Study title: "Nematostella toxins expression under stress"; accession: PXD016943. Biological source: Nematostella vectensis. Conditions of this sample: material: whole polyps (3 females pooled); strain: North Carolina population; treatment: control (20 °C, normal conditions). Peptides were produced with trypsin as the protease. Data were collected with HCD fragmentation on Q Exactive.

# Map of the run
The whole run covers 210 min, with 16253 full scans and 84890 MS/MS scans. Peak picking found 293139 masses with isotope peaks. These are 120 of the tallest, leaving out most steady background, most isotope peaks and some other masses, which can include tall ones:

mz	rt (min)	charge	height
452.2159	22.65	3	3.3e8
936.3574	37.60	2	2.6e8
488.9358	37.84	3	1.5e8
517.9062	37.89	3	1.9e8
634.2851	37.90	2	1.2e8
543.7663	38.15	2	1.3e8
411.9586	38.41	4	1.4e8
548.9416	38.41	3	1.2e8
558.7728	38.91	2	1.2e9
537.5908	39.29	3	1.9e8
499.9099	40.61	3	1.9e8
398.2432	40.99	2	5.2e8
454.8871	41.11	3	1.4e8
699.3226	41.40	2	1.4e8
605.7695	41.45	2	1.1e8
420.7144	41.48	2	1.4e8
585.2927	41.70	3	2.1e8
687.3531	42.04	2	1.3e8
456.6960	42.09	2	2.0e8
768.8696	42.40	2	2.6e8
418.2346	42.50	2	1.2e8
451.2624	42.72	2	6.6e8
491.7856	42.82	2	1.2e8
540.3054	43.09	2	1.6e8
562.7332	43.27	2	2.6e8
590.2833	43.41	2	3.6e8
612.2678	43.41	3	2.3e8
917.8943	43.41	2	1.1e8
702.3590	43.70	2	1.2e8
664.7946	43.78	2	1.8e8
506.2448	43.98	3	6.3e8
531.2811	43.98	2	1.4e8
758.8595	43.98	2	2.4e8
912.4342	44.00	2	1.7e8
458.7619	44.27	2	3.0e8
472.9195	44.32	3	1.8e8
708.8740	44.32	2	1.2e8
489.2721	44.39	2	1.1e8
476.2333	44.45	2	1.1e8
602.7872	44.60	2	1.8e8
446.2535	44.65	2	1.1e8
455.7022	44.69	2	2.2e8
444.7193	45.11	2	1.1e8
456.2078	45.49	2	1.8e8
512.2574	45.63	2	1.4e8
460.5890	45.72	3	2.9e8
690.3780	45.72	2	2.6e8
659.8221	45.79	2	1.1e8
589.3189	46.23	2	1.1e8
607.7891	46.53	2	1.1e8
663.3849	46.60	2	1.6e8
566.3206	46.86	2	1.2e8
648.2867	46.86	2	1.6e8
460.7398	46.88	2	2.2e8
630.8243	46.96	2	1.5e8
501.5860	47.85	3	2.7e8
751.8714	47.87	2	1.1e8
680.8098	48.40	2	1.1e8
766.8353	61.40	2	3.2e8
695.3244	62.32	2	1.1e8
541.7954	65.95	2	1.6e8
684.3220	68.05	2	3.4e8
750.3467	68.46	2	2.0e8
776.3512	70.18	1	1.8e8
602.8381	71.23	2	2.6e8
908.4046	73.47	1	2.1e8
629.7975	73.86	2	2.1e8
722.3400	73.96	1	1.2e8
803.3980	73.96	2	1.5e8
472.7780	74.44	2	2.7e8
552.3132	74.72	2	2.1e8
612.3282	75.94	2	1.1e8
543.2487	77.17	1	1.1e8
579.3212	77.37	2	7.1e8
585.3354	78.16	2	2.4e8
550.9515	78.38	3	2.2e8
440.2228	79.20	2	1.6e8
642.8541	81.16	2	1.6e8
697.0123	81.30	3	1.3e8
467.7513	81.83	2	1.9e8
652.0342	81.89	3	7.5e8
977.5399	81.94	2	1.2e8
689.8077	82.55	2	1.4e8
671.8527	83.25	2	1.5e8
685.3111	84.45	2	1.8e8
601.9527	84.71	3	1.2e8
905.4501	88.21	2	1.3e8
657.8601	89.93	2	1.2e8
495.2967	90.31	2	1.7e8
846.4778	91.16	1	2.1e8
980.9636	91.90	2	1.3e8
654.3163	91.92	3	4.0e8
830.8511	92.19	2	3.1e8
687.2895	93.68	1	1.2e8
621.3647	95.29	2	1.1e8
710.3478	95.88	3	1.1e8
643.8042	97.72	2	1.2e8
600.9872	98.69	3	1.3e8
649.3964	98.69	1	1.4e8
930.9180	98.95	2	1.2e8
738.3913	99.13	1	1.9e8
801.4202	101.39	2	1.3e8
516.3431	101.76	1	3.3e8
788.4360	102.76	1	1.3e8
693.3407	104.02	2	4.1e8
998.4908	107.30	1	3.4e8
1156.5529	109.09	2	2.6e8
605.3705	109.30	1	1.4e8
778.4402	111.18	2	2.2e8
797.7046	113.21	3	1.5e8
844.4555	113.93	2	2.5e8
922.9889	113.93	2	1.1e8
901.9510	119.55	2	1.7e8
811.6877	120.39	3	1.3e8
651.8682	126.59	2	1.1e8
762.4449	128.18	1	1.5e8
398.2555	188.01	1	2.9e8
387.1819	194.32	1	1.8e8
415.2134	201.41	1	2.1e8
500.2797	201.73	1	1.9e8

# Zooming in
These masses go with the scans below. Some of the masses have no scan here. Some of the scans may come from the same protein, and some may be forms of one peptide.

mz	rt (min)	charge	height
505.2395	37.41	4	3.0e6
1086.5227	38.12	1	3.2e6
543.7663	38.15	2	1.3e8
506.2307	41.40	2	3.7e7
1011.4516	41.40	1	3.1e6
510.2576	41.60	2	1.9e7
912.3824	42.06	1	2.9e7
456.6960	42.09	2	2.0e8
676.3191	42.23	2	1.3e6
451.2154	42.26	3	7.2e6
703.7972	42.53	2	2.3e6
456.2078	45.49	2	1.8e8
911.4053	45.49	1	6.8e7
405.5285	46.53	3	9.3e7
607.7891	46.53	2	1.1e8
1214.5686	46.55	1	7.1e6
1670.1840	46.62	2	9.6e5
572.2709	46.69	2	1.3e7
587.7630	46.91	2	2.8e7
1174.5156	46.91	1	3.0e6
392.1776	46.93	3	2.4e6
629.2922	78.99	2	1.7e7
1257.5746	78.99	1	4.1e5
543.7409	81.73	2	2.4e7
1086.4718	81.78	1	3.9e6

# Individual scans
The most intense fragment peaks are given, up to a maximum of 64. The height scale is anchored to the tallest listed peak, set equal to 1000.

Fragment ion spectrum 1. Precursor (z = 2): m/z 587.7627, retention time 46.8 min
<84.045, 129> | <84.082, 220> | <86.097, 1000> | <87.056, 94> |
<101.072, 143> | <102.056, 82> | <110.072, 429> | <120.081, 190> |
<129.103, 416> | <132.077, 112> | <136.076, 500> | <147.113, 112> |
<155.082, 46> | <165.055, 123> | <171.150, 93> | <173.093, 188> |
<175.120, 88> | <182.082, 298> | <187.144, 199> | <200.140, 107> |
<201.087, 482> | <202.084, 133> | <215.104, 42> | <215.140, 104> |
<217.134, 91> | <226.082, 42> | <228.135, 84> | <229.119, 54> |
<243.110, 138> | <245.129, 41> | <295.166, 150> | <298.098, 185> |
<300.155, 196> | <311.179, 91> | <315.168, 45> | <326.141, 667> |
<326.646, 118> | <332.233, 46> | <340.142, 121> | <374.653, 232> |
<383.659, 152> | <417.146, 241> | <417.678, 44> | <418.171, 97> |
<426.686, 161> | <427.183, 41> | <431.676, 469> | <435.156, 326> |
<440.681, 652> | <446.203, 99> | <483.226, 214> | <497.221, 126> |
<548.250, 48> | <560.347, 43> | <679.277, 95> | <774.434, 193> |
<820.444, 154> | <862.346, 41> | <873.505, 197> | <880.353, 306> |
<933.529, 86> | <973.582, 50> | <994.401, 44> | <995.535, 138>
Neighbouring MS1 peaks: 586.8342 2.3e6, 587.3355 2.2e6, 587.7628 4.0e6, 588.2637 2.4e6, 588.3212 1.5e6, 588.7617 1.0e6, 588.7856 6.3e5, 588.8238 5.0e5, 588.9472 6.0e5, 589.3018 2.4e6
Annotated peaks: y1 at 182.082, y2 at 295.166, b2 at 298.098, b3 at 435.156, b5 at 679.277, b5^2 at 340.142, b6^2 at 383.659, b7 at 880.353, b7^2 at 440.681, b8^2 at 497.221, b3-H2O at 417.146, b6-H2O^2 at 374.653, b7-H2O at 862.346, b7-H2O^2 at 431.676, internal NL-CO at 200.140, internal SN at 202.084, internal PF-CO at 217.134, internal NL at 228.135, internal PF at 245.129, internal SNL at 315.168, internal PFSN at 446.203, Imm-L/I at 86.097, Imm-N at 87.056, Imm-H at 110.072, Imm-F at 120.081, Imm-Y at 136.076
ID: HC(cam)HPFSNLY - secure, 99%

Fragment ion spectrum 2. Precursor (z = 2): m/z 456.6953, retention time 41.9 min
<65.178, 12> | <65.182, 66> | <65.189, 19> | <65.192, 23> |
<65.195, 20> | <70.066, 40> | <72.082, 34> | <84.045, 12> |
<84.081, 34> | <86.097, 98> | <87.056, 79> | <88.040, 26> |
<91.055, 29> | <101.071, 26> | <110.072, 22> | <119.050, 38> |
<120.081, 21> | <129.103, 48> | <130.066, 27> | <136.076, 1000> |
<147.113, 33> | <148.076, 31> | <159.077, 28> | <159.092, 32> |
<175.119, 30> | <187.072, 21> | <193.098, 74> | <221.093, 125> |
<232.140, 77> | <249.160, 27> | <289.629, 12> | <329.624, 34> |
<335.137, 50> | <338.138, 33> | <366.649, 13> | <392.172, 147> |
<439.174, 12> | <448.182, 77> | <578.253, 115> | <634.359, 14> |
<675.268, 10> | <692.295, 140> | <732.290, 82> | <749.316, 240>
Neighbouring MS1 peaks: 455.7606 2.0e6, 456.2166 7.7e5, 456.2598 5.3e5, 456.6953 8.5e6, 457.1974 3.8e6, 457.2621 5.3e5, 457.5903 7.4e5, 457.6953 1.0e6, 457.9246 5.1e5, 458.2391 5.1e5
Annotated peaks: y1 at 175.119, y2 at 232.140, y3 at 392.172, y4 at 578.253, y4^2 at 289.629, y5 at 692.295, y6 at 749.316, b2 at 221.093, b3 at 335.137, y5-NH3 at 675.268, y5-NH3^2 at 338.138, y6-NH3 at 732.290, y6-NH3^2 at 366.649, a2 at 193.098, prec-NH3^2 at 448.182, Imm-N at 87.056, Imm-Y at 136.076, Imm-W at 159.092
ID: YGNWC(cam)GR - secure, 99%

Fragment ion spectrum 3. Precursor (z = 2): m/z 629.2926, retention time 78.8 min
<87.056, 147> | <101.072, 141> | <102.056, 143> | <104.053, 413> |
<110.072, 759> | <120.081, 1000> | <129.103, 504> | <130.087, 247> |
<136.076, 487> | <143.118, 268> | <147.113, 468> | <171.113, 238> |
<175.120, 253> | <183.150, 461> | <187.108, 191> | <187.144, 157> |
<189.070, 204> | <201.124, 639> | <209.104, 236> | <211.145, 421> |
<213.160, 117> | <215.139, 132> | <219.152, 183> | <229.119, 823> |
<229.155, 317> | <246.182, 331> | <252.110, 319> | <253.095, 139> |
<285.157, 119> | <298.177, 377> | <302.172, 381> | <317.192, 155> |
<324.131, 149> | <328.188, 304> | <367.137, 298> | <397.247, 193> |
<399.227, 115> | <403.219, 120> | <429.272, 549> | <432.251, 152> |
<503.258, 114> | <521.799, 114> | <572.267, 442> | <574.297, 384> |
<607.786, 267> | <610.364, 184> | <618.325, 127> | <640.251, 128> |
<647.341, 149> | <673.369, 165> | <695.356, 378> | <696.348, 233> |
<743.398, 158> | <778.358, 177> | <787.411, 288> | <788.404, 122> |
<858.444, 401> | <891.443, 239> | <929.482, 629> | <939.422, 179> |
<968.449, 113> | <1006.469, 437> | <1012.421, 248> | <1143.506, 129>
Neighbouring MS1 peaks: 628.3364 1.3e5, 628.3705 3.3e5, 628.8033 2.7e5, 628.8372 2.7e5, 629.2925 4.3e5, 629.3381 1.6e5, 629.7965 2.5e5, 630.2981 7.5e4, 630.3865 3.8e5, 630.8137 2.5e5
Annotated peaks: y1 at 147.113, y2 at 246.182, y4 at 432.251, y5 at 618.325, y6 at 778.358, y7 at 891.443, y8 at 1006.469, y9^2 at 572.267, b2 at 252.110, b3 at 367.137, b5 at 640.251, y1-H2O at 129.103, y1-NH3 at 130.087, y2-NH3 at 229.155, a1 at 87.056, Imm-E at 102.056, Imm-H at 110.072
ID: (carb)-AHDLC(cam)WGEVK - probable, 85%

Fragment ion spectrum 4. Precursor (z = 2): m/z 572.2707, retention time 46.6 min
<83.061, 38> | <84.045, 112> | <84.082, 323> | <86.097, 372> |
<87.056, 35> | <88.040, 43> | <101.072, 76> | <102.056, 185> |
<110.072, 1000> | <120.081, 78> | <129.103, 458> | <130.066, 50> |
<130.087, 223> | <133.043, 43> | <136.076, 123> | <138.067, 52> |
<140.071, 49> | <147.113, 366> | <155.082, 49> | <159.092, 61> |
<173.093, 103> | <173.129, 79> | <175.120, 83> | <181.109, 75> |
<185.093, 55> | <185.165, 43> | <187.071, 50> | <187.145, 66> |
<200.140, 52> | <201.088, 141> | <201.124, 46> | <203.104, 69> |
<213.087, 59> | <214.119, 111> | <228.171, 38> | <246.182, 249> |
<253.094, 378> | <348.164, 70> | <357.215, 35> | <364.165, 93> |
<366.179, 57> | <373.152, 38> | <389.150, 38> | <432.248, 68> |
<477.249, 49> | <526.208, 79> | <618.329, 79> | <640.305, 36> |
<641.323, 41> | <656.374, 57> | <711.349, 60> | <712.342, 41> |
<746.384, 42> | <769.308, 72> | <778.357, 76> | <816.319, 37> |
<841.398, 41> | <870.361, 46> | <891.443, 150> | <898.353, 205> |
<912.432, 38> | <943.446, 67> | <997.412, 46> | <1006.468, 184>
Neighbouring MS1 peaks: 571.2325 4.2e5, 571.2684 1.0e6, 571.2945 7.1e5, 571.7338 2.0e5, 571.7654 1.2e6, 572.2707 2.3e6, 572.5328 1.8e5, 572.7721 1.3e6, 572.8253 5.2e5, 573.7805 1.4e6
Relative to scan 3, this peptide measures about 114.04 Da lighter. The peaks in common include scan 3's y1, y2, y4, y5, y6, y7 and y8. Shifted by that mass: scan 3's b3 to 253.094 (b2 here), b5 to 526.208 (b4 here).
Annotated peaks: y1 at 147.113, y2 at 246.182, y4 at 432.248, y5 at 618.329, y6 at 778.357, y7 at 891.443, y8 at 1006.468, b2 at 253.094, b3 at 366.179, b4 at 526.208, b6 at 769.308, b7 at 898.353, y1-H2O at 129.103, y1-NH3 at 130.087, y2-H2O at 228.171, y3-H2O at 357.215, b3-H2O at 348.164, a7 at 870.361, internal GE at 187.071, internal WGE at 373.152, internal DLC(cam) at 389.150, Imm-E-H2O at 84.045, Imm-K-NH3 at 84.082, Imm-L/I at 86.097, Imm-D at 88.040, Imm-E at 102.056, Imm-H at 110.072, Imm-C(cam) at 133.043, Imm-W at 159.092
ID: HDLC(cam)WGEVK - secure, 99%

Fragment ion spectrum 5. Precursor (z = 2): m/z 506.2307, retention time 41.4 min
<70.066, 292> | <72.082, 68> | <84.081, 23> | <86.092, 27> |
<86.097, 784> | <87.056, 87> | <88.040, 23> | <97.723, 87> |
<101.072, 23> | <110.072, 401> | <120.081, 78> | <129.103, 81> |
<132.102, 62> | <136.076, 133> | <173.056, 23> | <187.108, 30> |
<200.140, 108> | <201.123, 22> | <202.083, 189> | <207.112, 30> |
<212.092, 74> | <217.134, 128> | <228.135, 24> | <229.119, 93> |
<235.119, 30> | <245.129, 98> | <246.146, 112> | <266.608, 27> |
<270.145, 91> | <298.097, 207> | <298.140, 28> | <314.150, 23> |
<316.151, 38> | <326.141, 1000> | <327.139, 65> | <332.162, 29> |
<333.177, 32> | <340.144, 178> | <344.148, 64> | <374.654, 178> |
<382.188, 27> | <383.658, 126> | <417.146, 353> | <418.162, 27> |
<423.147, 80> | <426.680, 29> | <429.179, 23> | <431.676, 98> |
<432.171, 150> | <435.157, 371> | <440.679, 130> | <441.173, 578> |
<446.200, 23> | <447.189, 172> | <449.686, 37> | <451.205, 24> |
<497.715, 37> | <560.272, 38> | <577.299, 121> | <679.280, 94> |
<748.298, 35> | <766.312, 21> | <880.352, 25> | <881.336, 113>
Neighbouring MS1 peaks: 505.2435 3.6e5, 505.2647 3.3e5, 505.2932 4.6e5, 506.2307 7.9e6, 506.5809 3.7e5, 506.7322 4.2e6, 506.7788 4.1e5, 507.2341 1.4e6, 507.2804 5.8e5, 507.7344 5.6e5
Against scan 1, this peptide measures about 163.06 Da lighter. Recurring here: scan 1's b2, b3, b5, b5^2, b6^2, b7 and b7^2. Moved by the same mass: that scan's y2 to 132.102 (y1 here).
Annotated peaks: y1 at 132.102, y2 at 246.146, y3 at 333.177, y5 at 577.299, b2 at 298.097, b3 at 435.157, b4^2 at 266.608, b5 at 679.280, b5^2 at 340.144, b6 at 766.312, b6^2 at 383.658, b7 at 880.352, b7^2 at 440.679, y2-H2O at 228.135, y2-NH3 at 229.119, y3-NH3 at 316.151, y5-NH3 at 560.272, b3-H2O at 417.146, b6-H2O at 748.298, b6-H2O^2 at 374.654, b7-H2O^2 at 431.676, b7-NH3^2 at 432.171, prec-NH3^2 at 497.715, internal SN at 202.083, internal PF-CO at 217.134, internal HP at 235.119, internal PF at 245.129, internal PFS-H2O at 314.150, internal PFS at 332.162, internal HPF at 382.188, Imm-P at 70.066, Imm-L/I at 86.097, Imm-N at 87.056, Imm-H at 110.072, Imm-F at 120.081
ID: HC(cam)HPFSNL - secure, 98%

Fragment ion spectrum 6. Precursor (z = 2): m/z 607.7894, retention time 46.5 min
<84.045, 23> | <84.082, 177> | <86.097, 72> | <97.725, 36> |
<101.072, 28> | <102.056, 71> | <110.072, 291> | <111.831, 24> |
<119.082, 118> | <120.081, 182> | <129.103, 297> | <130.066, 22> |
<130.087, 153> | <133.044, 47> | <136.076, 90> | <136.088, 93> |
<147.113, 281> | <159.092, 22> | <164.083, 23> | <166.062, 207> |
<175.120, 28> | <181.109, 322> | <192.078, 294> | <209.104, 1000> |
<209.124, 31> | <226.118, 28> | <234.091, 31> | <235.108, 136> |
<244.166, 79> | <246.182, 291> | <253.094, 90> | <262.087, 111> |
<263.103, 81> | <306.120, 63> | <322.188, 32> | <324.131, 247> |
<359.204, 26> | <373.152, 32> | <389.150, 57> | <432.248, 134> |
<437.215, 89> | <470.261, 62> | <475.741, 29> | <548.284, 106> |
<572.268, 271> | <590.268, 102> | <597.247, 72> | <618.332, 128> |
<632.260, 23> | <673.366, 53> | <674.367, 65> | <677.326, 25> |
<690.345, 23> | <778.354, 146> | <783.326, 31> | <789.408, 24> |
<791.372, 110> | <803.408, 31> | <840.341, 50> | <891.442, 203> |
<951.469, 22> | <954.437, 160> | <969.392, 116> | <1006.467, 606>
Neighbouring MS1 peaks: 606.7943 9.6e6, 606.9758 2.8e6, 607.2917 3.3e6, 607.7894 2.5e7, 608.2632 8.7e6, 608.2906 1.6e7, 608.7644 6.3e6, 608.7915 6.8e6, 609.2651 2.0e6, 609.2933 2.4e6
Compared with scan 3, the neutral mass is about 43.01 Da lighter. Shared peaks include scan 3's y1, y2, y4, y5, y6, y7, y8 and y9^2. Moved by the same mass: scan 3's b2 to 209.104, b3 to 324.131, b5 to 597.247.
Annotated peaks: y1 at 147.113, y2 at 246.182, y4 at 432.248, y5 at 618.332, y6 at 778.354, y7 at 891.442, y8 at 1006.467, y9^2 at 572.268, b2 at 209.104, b3 at 324.131, b4 at 437.215, b5 at 597.247, b6 at 783.326, b7 at 840.341, b8 at 969.392, y1-H2O at 129.103, y1-NH3 at 130.087, b3-H2O at 306.120, a2 at 181.109, internal HD at 253.094, internal WGE at 373.152, internal DLC(cam) at 389.150, Imm-E-H2O at 84.045, Imm-K-NH3 at 84.082, Imm-L/I at 86.097, Imm-E at 102.056, Imm-H at 110.072, Imm-C(cam) at 133.044, Imm-W at 159.092
ID: AHDLC(cam)WGEVK - secure, 99%

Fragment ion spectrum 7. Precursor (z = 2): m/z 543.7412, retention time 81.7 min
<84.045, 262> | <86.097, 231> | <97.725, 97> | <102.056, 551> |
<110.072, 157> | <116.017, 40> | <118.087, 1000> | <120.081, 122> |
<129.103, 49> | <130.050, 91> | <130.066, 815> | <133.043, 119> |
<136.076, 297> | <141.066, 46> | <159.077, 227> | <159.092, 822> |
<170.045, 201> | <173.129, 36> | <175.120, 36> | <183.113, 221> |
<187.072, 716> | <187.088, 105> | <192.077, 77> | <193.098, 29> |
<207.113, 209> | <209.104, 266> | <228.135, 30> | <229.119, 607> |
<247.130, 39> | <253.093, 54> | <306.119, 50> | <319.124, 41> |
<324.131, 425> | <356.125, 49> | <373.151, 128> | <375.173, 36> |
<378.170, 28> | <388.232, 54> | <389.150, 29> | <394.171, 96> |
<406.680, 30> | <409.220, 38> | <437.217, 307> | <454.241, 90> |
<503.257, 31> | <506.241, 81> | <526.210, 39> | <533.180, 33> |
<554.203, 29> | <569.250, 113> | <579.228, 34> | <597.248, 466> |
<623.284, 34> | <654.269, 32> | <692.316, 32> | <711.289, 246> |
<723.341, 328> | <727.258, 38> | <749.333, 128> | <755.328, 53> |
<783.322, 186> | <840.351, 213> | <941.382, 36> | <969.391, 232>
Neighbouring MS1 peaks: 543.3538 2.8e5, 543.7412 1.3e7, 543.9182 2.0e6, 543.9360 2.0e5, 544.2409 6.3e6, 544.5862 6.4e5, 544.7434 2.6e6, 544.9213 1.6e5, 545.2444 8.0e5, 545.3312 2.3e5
Relative to scan 6, the neutral mass is about 128.10 Da lighter. Recurring here: scan 6's b2, b3, b4, b5, b6, b7 and b8. Shifted by that mass: scan 6's y2 to 118.087 (y1 here).
Annotated peaks: y1 at 118.087, y2 at 247.130, b2 at 209.104, b3 at 324.131, b4 at 437.217, b5 at 597.248, b6 at 783.322, b7 at 840.351, b8 at 969.391, y2-H2O at 229.119, b3-H2O at 306.119, a4 at 409.220, a5 at 569.250, a6 at 755.328, internal GE-CO at 159.077, internal GE at 187.072, internal HD at 253.093, internal WGE at 373.151, internal DLC(cam) at 389.150, internal HDLC(cam) at 526.210, internal C(cam)WGE at 533.180, Imm-E-H2O at 84.045, Imm-L/I at 86.097, Imm-E at 102.056, Imm-H at 110.072, Imm-C(cam) at 133.043, Imm-W at 159.092
ID: AHDLC(cam)WGEV - secure, 99%

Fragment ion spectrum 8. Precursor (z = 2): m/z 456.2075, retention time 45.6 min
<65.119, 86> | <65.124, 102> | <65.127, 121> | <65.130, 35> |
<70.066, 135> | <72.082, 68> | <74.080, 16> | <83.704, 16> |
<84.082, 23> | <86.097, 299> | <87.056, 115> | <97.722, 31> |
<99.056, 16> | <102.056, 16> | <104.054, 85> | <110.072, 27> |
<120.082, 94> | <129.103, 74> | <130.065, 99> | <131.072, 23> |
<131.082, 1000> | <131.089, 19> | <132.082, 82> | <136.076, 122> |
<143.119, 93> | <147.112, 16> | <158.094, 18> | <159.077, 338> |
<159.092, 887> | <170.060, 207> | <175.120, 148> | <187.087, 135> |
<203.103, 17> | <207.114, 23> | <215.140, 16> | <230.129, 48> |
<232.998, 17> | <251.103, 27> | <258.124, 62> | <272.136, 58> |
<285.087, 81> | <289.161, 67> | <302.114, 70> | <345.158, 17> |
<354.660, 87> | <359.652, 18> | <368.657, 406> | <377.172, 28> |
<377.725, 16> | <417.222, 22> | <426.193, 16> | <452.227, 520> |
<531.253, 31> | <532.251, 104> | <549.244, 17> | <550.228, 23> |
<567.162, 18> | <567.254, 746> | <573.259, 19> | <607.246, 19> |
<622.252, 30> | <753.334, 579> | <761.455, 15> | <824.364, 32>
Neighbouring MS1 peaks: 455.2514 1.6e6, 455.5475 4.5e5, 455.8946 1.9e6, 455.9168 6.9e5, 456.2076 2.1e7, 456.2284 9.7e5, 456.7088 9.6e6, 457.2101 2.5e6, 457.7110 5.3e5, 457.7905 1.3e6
Annotated peaks: y1 at 175.120, y2 at 289.161, y3 at 452.227, y4 at 567.254, y5 at 753.334, y5^2 at 377.172, y6 at 824.364, b2 at 159.077, b3 at 345.158, y1-NH3 at 158.094, y2-NH3 at 272.136, y4-H2O at 549.244, y4-NH3 at 550.228, y5-NH3^2 at 368.657, a2 at 131.082, internal AW-CO at 230.129, internal AW at 258.124, internal WD at 302.114, Imm-N at 87.056, Imm-Y at 136.076, Imm-W at 159.092
ID: SAWDYNR - secure, 99%

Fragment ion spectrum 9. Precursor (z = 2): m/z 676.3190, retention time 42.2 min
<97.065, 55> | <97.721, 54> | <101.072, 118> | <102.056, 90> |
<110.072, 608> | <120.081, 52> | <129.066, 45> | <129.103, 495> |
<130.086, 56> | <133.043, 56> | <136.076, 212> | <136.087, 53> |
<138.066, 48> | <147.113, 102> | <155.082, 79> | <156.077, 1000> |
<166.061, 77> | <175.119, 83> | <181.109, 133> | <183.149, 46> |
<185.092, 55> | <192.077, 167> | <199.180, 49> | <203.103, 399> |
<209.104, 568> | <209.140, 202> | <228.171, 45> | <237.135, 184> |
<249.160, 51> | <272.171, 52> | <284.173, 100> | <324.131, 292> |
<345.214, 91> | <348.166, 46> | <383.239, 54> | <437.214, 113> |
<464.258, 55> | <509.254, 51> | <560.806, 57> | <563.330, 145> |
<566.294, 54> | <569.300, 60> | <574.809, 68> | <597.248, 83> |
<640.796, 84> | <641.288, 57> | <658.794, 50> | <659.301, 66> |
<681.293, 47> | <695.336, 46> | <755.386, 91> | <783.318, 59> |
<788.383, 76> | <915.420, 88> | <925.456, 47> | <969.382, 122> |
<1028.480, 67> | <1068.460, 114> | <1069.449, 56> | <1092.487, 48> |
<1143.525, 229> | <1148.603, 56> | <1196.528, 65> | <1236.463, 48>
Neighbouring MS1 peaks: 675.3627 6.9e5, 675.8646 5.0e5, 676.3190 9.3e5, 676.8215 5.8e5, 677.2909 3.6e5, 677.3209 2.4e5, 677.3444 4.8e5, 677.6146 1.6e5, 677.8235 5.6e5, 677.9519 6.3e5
Compared with scan 6, the neutral mass is about 137.06 Da heavier. Shared peaks include that scan's b2, b3, b4, b5, b6 and b8. Moved by the same mass: scan 6's y1 to 284.173 (y2 here), y2 to 383.239 (y3 here), y4 to 569.300 (y5 here), y5 to 755.386 (y6 here), y6 to 915.420 (y7 here).
Annotated peaks: y1 at 156.077, y2 at 284.173, y3 at 383.239, y5 at 569.300, y6 at 755.386, y7 at 915.420, y8 at 1028.480, y9 at 1143.525, y10^2 at 640.796, b2 at 209.104, b3 at 324.131, b4 at 437.214, b5 at 597.248, b6 at 783.318, b8 at 969.382, b9 at 1068.460, b10 at 1196.528, y1-H2O at 138.066, a2 at 181.109, internal VK at 228.171, Imm-E at 102.056, Imm-H at 110.072, Imm-C(cam) at 133.043
ID: AHDLC(cam)WGEVKH - secure, 99%

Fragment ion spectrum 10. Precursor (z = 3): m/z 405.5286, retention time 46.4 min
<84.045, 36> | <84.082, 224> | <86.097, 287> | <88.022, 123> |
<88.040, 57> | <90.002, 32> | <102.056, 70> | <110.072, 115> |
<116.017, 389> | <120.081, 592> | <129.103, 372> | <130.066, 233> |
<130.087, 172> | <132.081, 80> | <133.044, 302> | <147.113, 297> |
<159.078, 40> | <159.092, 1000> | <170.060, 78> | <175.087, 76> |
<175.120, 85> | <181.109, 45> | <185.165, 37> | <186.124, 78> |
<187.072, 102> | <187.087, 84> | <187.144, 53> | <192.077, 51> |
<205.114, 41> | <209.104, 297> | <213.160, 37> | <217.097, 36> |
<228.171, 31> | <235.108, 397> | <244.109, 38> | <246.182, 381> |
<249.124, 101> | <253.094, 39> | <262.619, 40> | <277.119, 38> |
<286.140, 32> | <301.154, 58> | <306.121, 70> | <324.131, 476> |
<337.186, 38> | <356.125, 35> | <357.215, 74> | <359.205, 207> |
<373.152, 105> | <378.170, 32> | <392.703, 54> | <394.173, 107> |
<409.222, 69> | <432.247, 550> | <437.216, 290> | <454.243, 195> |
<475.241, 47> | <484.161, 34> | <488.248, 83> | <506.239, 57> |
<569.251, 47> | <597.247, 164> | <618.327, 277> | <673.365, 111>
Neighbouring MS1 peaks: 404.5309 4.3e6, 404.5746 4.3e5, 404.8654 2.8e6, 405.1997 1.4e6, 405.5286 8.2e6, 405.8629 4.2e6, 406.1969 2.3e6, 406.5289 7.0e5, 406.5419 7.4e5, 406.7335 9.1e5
The same neutral mass as scan 6, at another charge and at about the same time. The peaks in common include that scan's b2, b3, b4, b5, y1, y2, y4 and y5.
Annotated peaks: y1 at 147.113, y2 at 246.182, y4 at 432.247, y5 at 618.327, b2 at 209.104, b3 at 324.131, b4 at 437.216, b5 at 597.247, y1-H2O at 129.103, y1-NH3 at 130.087, y2-H2O at 228.171, y3-H2O at 357.215, y5-NH3^2 at 301.154, b3-H2O at 306.121, a2 at 181.109, a4 at 409.222, a5 at 569.251, internal GE-CO at 159.078, internal GE at 187.072, internal WG at 244.109, internal HD at 253.094, internal GEV at 286.140, internal WGE at 373.152, Imm-E-H2O at 84.045, Imm-K-NH3 at 84.082, Imm-L/I at 86.097, Imm-D at 88.040, Imm-E at 102.056, Imm-H at 110.072, Imm-C(cam) at 133.044, Imm-W at 159.092
ID: AHDLC(cam)WGEVK - secure, 99%

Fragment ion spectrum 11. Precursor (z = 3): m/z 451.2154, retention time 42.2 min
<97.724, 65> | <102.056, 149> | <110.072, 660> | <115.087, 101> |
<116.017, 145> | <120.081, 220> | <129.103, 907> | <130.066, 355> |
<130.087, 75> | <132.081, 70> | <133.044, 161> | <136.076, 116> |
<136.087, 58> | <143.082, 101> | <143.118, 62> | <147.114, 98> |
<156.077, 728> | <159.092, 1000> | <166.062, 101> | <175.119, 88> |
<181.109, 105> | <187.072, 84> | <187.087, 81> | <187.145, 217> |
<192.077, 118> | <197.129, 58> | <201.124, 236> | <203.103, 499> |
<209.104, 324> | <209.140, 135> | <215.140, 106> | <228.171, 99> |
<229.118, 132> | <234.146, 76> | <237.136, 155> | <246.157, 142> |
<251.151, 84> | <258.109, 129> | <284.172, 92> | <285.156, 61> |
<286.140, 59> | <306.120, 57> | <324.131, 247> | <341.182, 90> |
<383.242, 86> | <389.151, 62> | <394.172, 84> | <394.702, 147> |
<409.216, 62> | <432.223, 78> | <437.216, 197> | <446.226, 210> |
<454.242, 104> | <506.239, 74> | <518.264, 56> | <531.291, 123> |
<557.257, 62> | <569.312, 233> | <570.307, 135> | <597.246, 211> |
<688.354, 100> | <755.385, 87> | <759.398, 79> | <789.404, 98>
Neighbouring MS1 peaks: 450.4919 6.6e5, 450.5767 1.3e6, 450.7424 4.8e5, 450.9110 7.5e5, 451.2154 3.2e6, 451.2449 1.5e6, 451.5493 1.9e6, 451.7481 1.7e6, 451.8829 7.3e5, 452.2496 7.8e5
Same neutral mass as scan 9, in a different charge state and at about the same time. Shared peaks include scan 9's b2, b3, b4, b5, y1, y2, y3 and y6.
Annotated peaks: y1 at 156.077, y2 at 284.172, y3 at 383.242, y5^2 at 285.156, y6 at 755.385, b2 at 209.104, b3 at 324.131, b4 at 437.216, b5 at 597.246, y8-NH3^2 at 506.239, b3-H2O at 306.120, a2 at 181.109, internal GEV at 286.140, internal DLC(cam) at 389.151, Imm-E at 102.056, Imm-H at 110.072, Imm-C(cam) at 133.044, Imm-W at 159.092
ID: AHDLC(cam)WGEVKH - secure, 99%

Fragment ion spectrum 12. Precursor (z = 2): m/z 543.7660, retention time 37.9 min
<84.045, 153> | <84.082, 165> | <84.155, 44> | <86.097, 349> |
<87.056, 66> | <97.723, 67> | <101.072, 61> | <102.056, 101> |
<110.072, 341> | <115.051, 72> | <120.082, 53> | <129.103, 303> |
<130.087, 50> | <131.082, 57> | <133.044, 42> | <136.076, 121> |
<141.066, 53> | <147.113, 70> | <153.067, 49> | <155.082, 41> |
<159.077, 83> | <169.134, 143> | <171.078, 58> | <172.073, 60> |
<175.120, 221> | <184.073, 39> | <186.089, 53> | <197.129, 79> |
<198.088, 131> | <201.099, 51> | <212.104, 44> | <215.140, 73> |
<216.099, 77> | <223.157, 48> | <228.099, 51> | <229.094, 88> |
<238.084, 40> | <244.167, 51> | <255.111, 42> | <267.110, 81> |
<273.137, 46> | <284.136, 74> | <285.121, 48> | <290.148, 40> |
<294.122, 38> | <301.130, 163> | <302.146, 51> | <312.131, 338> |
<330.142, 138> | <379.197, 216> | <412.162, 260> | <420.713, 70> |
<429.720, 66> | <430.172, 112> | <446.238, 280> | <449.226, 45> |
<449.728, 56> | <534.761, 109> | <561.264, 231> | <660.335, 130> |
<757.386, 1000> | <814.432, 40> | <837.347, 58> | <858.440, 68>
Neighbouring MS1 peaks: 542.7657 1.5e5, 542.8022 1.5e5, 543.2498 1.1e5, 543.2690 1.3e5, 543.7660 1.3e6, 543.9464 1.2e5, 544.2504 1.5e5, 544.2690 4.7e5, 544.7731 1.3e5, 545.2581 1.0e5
Annotated peaks: y1 at 175.120, y2 at 290.148, y4 at 446.238, y5 at 561.264, y6 at 660.335, y7 at 757.386, y7^2 at 379.197, y8 at 858.440, y8^2 at 429.720, b2 at 115.051, b3 at 172.073, b4 at 229.094, b5 at 330.142, y8-H2O^2 at 420.713, y9-H2O^2 at 449.226, b5-H2O at 312.131, a2 at 87.056, a4 at 201.099, a5 at 302.146, prec-H2O^2 at 534.761, internal GT-CO at 131.082, internal GT-H2O at 141.066, internal GT at 159.077, internal PV-CO at 169.134, internal PV at 197.129, internal GGT-H2O at 198.088, internal GGT at 216.099
ID: GGGGTPVDGVDR - secure, 99%

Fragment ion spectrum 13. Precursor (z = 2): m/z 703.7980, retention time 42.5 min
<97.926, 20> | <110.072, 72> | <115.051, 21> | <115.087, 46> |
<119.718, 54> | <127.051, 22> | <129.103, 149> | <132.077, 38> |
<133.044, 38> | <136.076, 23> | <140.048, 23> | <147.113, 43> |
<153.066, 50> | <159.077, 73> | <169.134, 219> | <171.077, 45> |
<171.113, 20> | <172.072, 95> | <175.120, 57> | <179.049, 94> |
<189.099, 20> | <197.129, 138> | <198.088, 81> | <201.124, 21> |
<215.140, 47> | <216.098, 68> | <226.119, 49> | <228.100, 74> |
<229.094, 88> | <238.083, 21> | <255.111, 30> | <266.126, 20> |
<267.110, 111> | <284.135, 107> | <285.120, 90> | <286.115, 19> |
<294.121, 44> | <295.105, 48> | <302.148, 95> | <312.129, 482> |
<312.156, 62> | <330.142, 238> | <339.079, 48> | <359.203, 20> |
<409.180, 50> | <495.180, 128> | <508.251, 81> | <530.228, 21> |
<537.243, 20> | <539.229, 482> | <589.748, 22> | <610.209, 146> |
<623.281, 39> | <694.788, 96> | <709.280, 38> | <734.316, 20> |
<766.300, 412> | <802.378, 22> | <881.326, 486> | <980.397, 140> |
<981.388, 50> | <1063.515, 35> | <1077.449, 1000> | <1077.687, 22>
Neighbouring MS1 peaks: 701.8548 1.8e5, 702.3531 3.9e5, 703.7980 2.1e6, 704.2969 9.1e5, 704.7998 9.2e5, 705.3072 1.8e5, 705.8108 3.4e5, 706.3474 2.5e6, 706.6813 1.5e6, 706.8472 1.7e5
Relative to scan 12, the neutral mass is about 320.06 Da heavier. Recurring here: that scan's b2, b3, b4 and b5. Shifted by that mass: that scan's y1 to 495.180 (y3 here), y2 to 610.209 (y4 here), y4 to 766.300 (y6 here), y5 to 881.326 (y7 here), y6 to 980.397 (y8 here).
Annotated peaks: y1 at 179.049, y2 at 339.079, y3 at 495.180, y4 at 610.209, y5 at 709.280, y6 at 766.300, y7 at 881.326, y8 at 980.397, y9 at 1077.449, y9^2 at 539.229, y10^2 at 589.748, b2 at 115.051, b3 at 172.072, b4 at 229.094, b5 at 330.142, y9-H2O^2 at 530.228, b5-H2O at 312.129, b6-H2O at 409.180, b7-H2O at 508.251, b8-H2O at 623.281, a5 at 302.148, prec-H2O^2 at 694.788, internal GT at 159.077, internal PV-CO at 169.134, internal PV at 197.129, internal GGT-H2O at 198.088, internal GGT at 216.098, internal PVD at 312.156, Imm-C(cam) at 133.044
ID: GGGGTPVDGVDRC(cam)C(cam) - secure, 99%

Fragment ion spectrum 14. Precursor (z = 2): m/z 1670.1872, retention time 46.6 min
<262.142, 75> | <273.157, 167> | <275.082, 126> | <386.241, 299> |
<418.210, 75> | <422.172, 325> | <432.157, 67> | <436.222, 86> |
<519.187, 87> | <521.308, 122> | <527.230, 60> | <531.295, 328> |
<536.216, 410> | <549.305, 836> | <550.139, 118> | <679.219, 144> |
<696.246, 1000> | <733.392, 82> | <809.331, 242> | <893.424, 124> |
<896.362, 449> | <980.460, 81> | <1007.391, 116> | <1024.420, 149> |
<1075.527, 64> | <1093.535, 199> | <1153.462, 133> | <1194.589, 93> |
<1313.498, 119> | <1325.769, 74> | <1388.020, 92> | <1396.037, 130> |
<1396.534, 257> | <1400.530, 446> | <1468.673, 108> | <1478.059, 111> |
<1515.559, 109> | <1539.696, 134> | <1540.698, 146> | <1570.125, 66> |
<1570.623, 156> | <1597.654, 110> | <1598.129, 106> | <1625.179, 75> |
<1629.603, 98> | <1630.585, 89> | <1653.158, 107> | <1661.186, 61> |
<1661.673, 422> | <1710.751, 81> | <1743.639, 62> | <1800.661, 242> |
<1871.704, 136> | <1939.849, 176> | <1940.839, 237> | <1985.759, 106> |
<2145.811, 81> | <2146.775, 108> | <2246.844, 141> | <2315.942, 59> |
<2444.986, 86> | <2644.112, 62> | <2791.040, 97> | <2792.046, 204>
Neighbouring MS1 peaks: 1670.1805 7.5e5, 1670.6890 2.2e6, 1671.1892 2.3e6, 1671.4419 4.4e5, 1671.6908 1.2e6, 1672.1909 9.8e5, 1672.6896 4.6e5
Annotated peaks: y2 at 262.142, y3 at 422.172, y4 at 536.216, y5 at 696.246, y6 at 809.331, y7 at 896.362, y8 at 1024.420, y9 at 1153.462, y10 at 1313.498, y11 at 1400.530, y12 at 1515.559, y13 at 1630.585, y27^2 at 1570.125, b18 at 1939.849, b21 at 2315.942, b24 at 2644.112, y4-NH3 at 519.187, y5-NH3 at 679.219, y8-NH3 at 1007.391, prec-H2O^2 at 1661.186, prec-NH3^2 at 1661.673, internal C(cam)N at 275.082, internal PSC(cam)S at 432.157, internal C(cam)NC(cam)D at 550.139, y27^2 13C at 1570.623, b18 13C at 1940.839
ID: ISGIYPSC(cam)SITC(cam)NAGKN(deam)DSC(cam)EQSIC(cam)NC(cam)DK - uncertain, 40% or ISGIYPSC(cam)SITC(cam)N(deam)AGKNDSC(cam)EQSIC(cam)NC(cam)DK - uncertain, 40%
The peaks do not settle the modification site.

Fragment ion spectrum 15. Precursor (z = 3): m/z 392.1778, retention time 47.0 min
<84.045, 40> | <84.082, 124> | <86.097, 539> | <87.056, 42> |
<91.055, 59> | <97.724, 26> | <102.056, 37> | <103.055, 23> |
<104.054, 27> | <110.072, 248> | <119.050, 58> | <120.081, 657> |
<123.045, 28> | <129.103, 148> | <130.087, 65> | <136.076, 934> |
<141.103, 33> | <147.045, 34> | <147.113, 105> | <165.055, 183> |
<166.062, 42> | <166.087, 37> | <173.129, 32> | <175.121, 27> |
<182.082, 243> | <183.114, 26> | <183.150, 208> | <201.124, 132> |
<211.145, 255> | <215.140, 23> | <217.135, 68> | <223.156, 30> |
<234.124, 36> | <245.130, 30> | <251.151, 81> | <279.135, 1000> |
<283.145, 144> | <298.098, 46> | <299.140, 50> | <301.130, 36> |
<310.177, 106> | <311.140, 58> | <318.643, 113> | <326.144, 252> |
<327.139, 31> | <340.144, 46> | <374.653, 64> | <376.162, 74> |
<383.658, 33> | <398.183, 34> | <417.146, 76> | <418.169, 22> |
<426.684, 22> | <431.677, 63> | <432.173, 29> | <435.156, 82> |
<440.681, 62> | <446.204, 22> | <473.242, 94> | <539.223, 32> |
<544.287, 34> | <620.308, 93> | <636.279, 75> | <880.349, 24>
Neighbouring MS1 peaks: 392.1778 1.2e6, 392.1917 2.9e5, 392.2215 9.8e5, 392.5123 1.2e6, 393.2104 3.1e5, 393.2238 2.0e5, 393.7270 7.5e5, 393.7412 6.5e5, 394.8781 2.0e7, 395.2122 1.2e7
Same neutral mass as scan 1, at another charge and at about the same time. Shared peaks include scan 1's b2, b3, b5^2, b6^2, b7, b7^2 and y1.
Annotated peaks: y1 at 182.082, b2 at 298.098, b3 at 435.156, b5^2 at 340.144, b6^2 at 383.658, b7 at 880.349, b7^2 at 440.681, b3-H2O at 417.146, b6-H2O^2 at 374.653, b7-H2O^2 at 431.677, internal PF-CO at 217.135, internal PF at 245.130, internal PFSN at 446.204, Imm-L/I at 86.097, Imm-N at 87.056, Imm-H at 110.072, Imm-F at 120.081, Imm-Y at 136.076
ID: HC(cam)HPFSNLY - probable, 85%

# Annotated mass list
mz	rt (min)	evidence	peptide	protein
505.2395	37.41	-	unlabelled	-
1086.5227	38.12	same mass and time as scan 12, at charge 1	GGGGTPVDGVDR	Phospholipase A2-like central domain-containing protein (A7RYD7)
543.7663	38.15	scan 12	GGGGTPVDGVDR	Phospholipase A2-like central domain-containing protein (A7RYD7)
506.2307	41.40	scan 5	HC(cam)HPFSNL	Phospholipase A2-like central domain-containing protein (A7RYD7)
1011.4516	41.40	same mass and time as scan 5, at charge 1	HC(cam)HPFSNL	Phospholipase A2-like central domain-containing protein (A7RYD7)
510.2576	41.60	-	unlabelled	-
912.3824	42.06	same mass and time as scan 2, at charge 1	YGNWC(cam)GR	Phospholipase A2-like central domain-containing protein (A7RYD7)
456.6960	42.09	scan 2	YGNWC(cam)GR	Phospholipase A2-like central domain-containing protein (A7RYD7)
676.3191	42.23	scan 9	AHDLC(cam)WGEVKH	Phospholipase A2-like central domain-containing protein (A7RYD7)
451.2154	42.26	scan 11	AHDLC(cam)WGEVKH	Phospholipase A2-like central domain-containing protein (A7RYD7)
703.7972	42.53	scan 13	GGGGTPVDGVDRC(cam)C(cam)	Phospholipase A2-like central domain-containing protein (A7RYD7)
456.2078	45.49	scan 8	SAWDYNR	Phospholipase A2-like central domain-containing protein (A7RYD7)
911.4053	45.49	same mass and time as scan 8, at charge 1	SAWDYNR	Phospholipase A2-like central domain-containing protein (A7RYD7)
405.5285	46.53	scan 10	AHDLC(cam)WGEVK	Phospholipase A2-like central domain-containing protein (A7RYD7)
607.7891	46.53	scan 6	AHDLC(cam)WGEVK	Phospholipase A2-like central domain-containing protein (A7RYD7)
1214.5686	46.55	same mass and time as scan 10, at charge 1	AHDLC(cam)WGEVK	Phospholipase A2-like central domain-containing protein (A7RYD7)
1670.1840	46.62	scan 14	ISGIYPSC(cam)SITC(cam)NAGKN(deam)DSC(cam)EQSIC(cam)NC(cam)DK (only a guess)	Phospholipase A2-like central domain-containing protein (A7RYD7), if the peptide is right
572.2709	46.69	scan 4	HDLC(cam)WGEVK	Phospholipase A2-like central domain-containing protein (A7RYD7)
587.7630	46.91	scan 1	HC(cam)HPFSNLY	Phospholipase A2-like central domain-containing protein (A7RYD7)
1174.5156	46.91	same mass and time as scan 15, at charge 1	HC(cam)HPFSNLY	Phospholipase A2-like central domain-containing protein (A7RYD7)
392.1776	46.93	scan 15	HC(cam)HPFSNLY	Phospholipase A2-like central domain-containing protein (A7RYD7)
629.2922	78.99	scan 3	(carb)-AHDLC(cam)WGEVK	Phospholipase A2-like central domain-containing protein (A7RYD7)
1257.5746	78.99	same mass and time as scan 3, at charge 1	(carb)-AHDLC(cam)WGEVK	Phospholipase A2-like central domain-containing protein (A7RYD7)
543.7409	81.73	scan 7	AHDLC(cam)WGEV	Phospholipase A2-like central domain-containing protein (A7RYD7)
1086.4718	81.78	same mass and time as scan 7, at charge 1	AHDLC(cam)WGEV	Phospholipase A2-like central domain-containing protein (A7RYD7)

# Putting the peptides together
- Scans 1, 2, 3, 4, 5, 6, 7, 8, 9, 10, 11, 12, 13 and 15: 10 peptides of Phospholipase A2-like central domain-containing protein (NEMVEDRAFT_v1g39271, A7RYD7). These scans cover residues 13-40 and 42-60 of its 107 residues. Scan 14 may belong here too.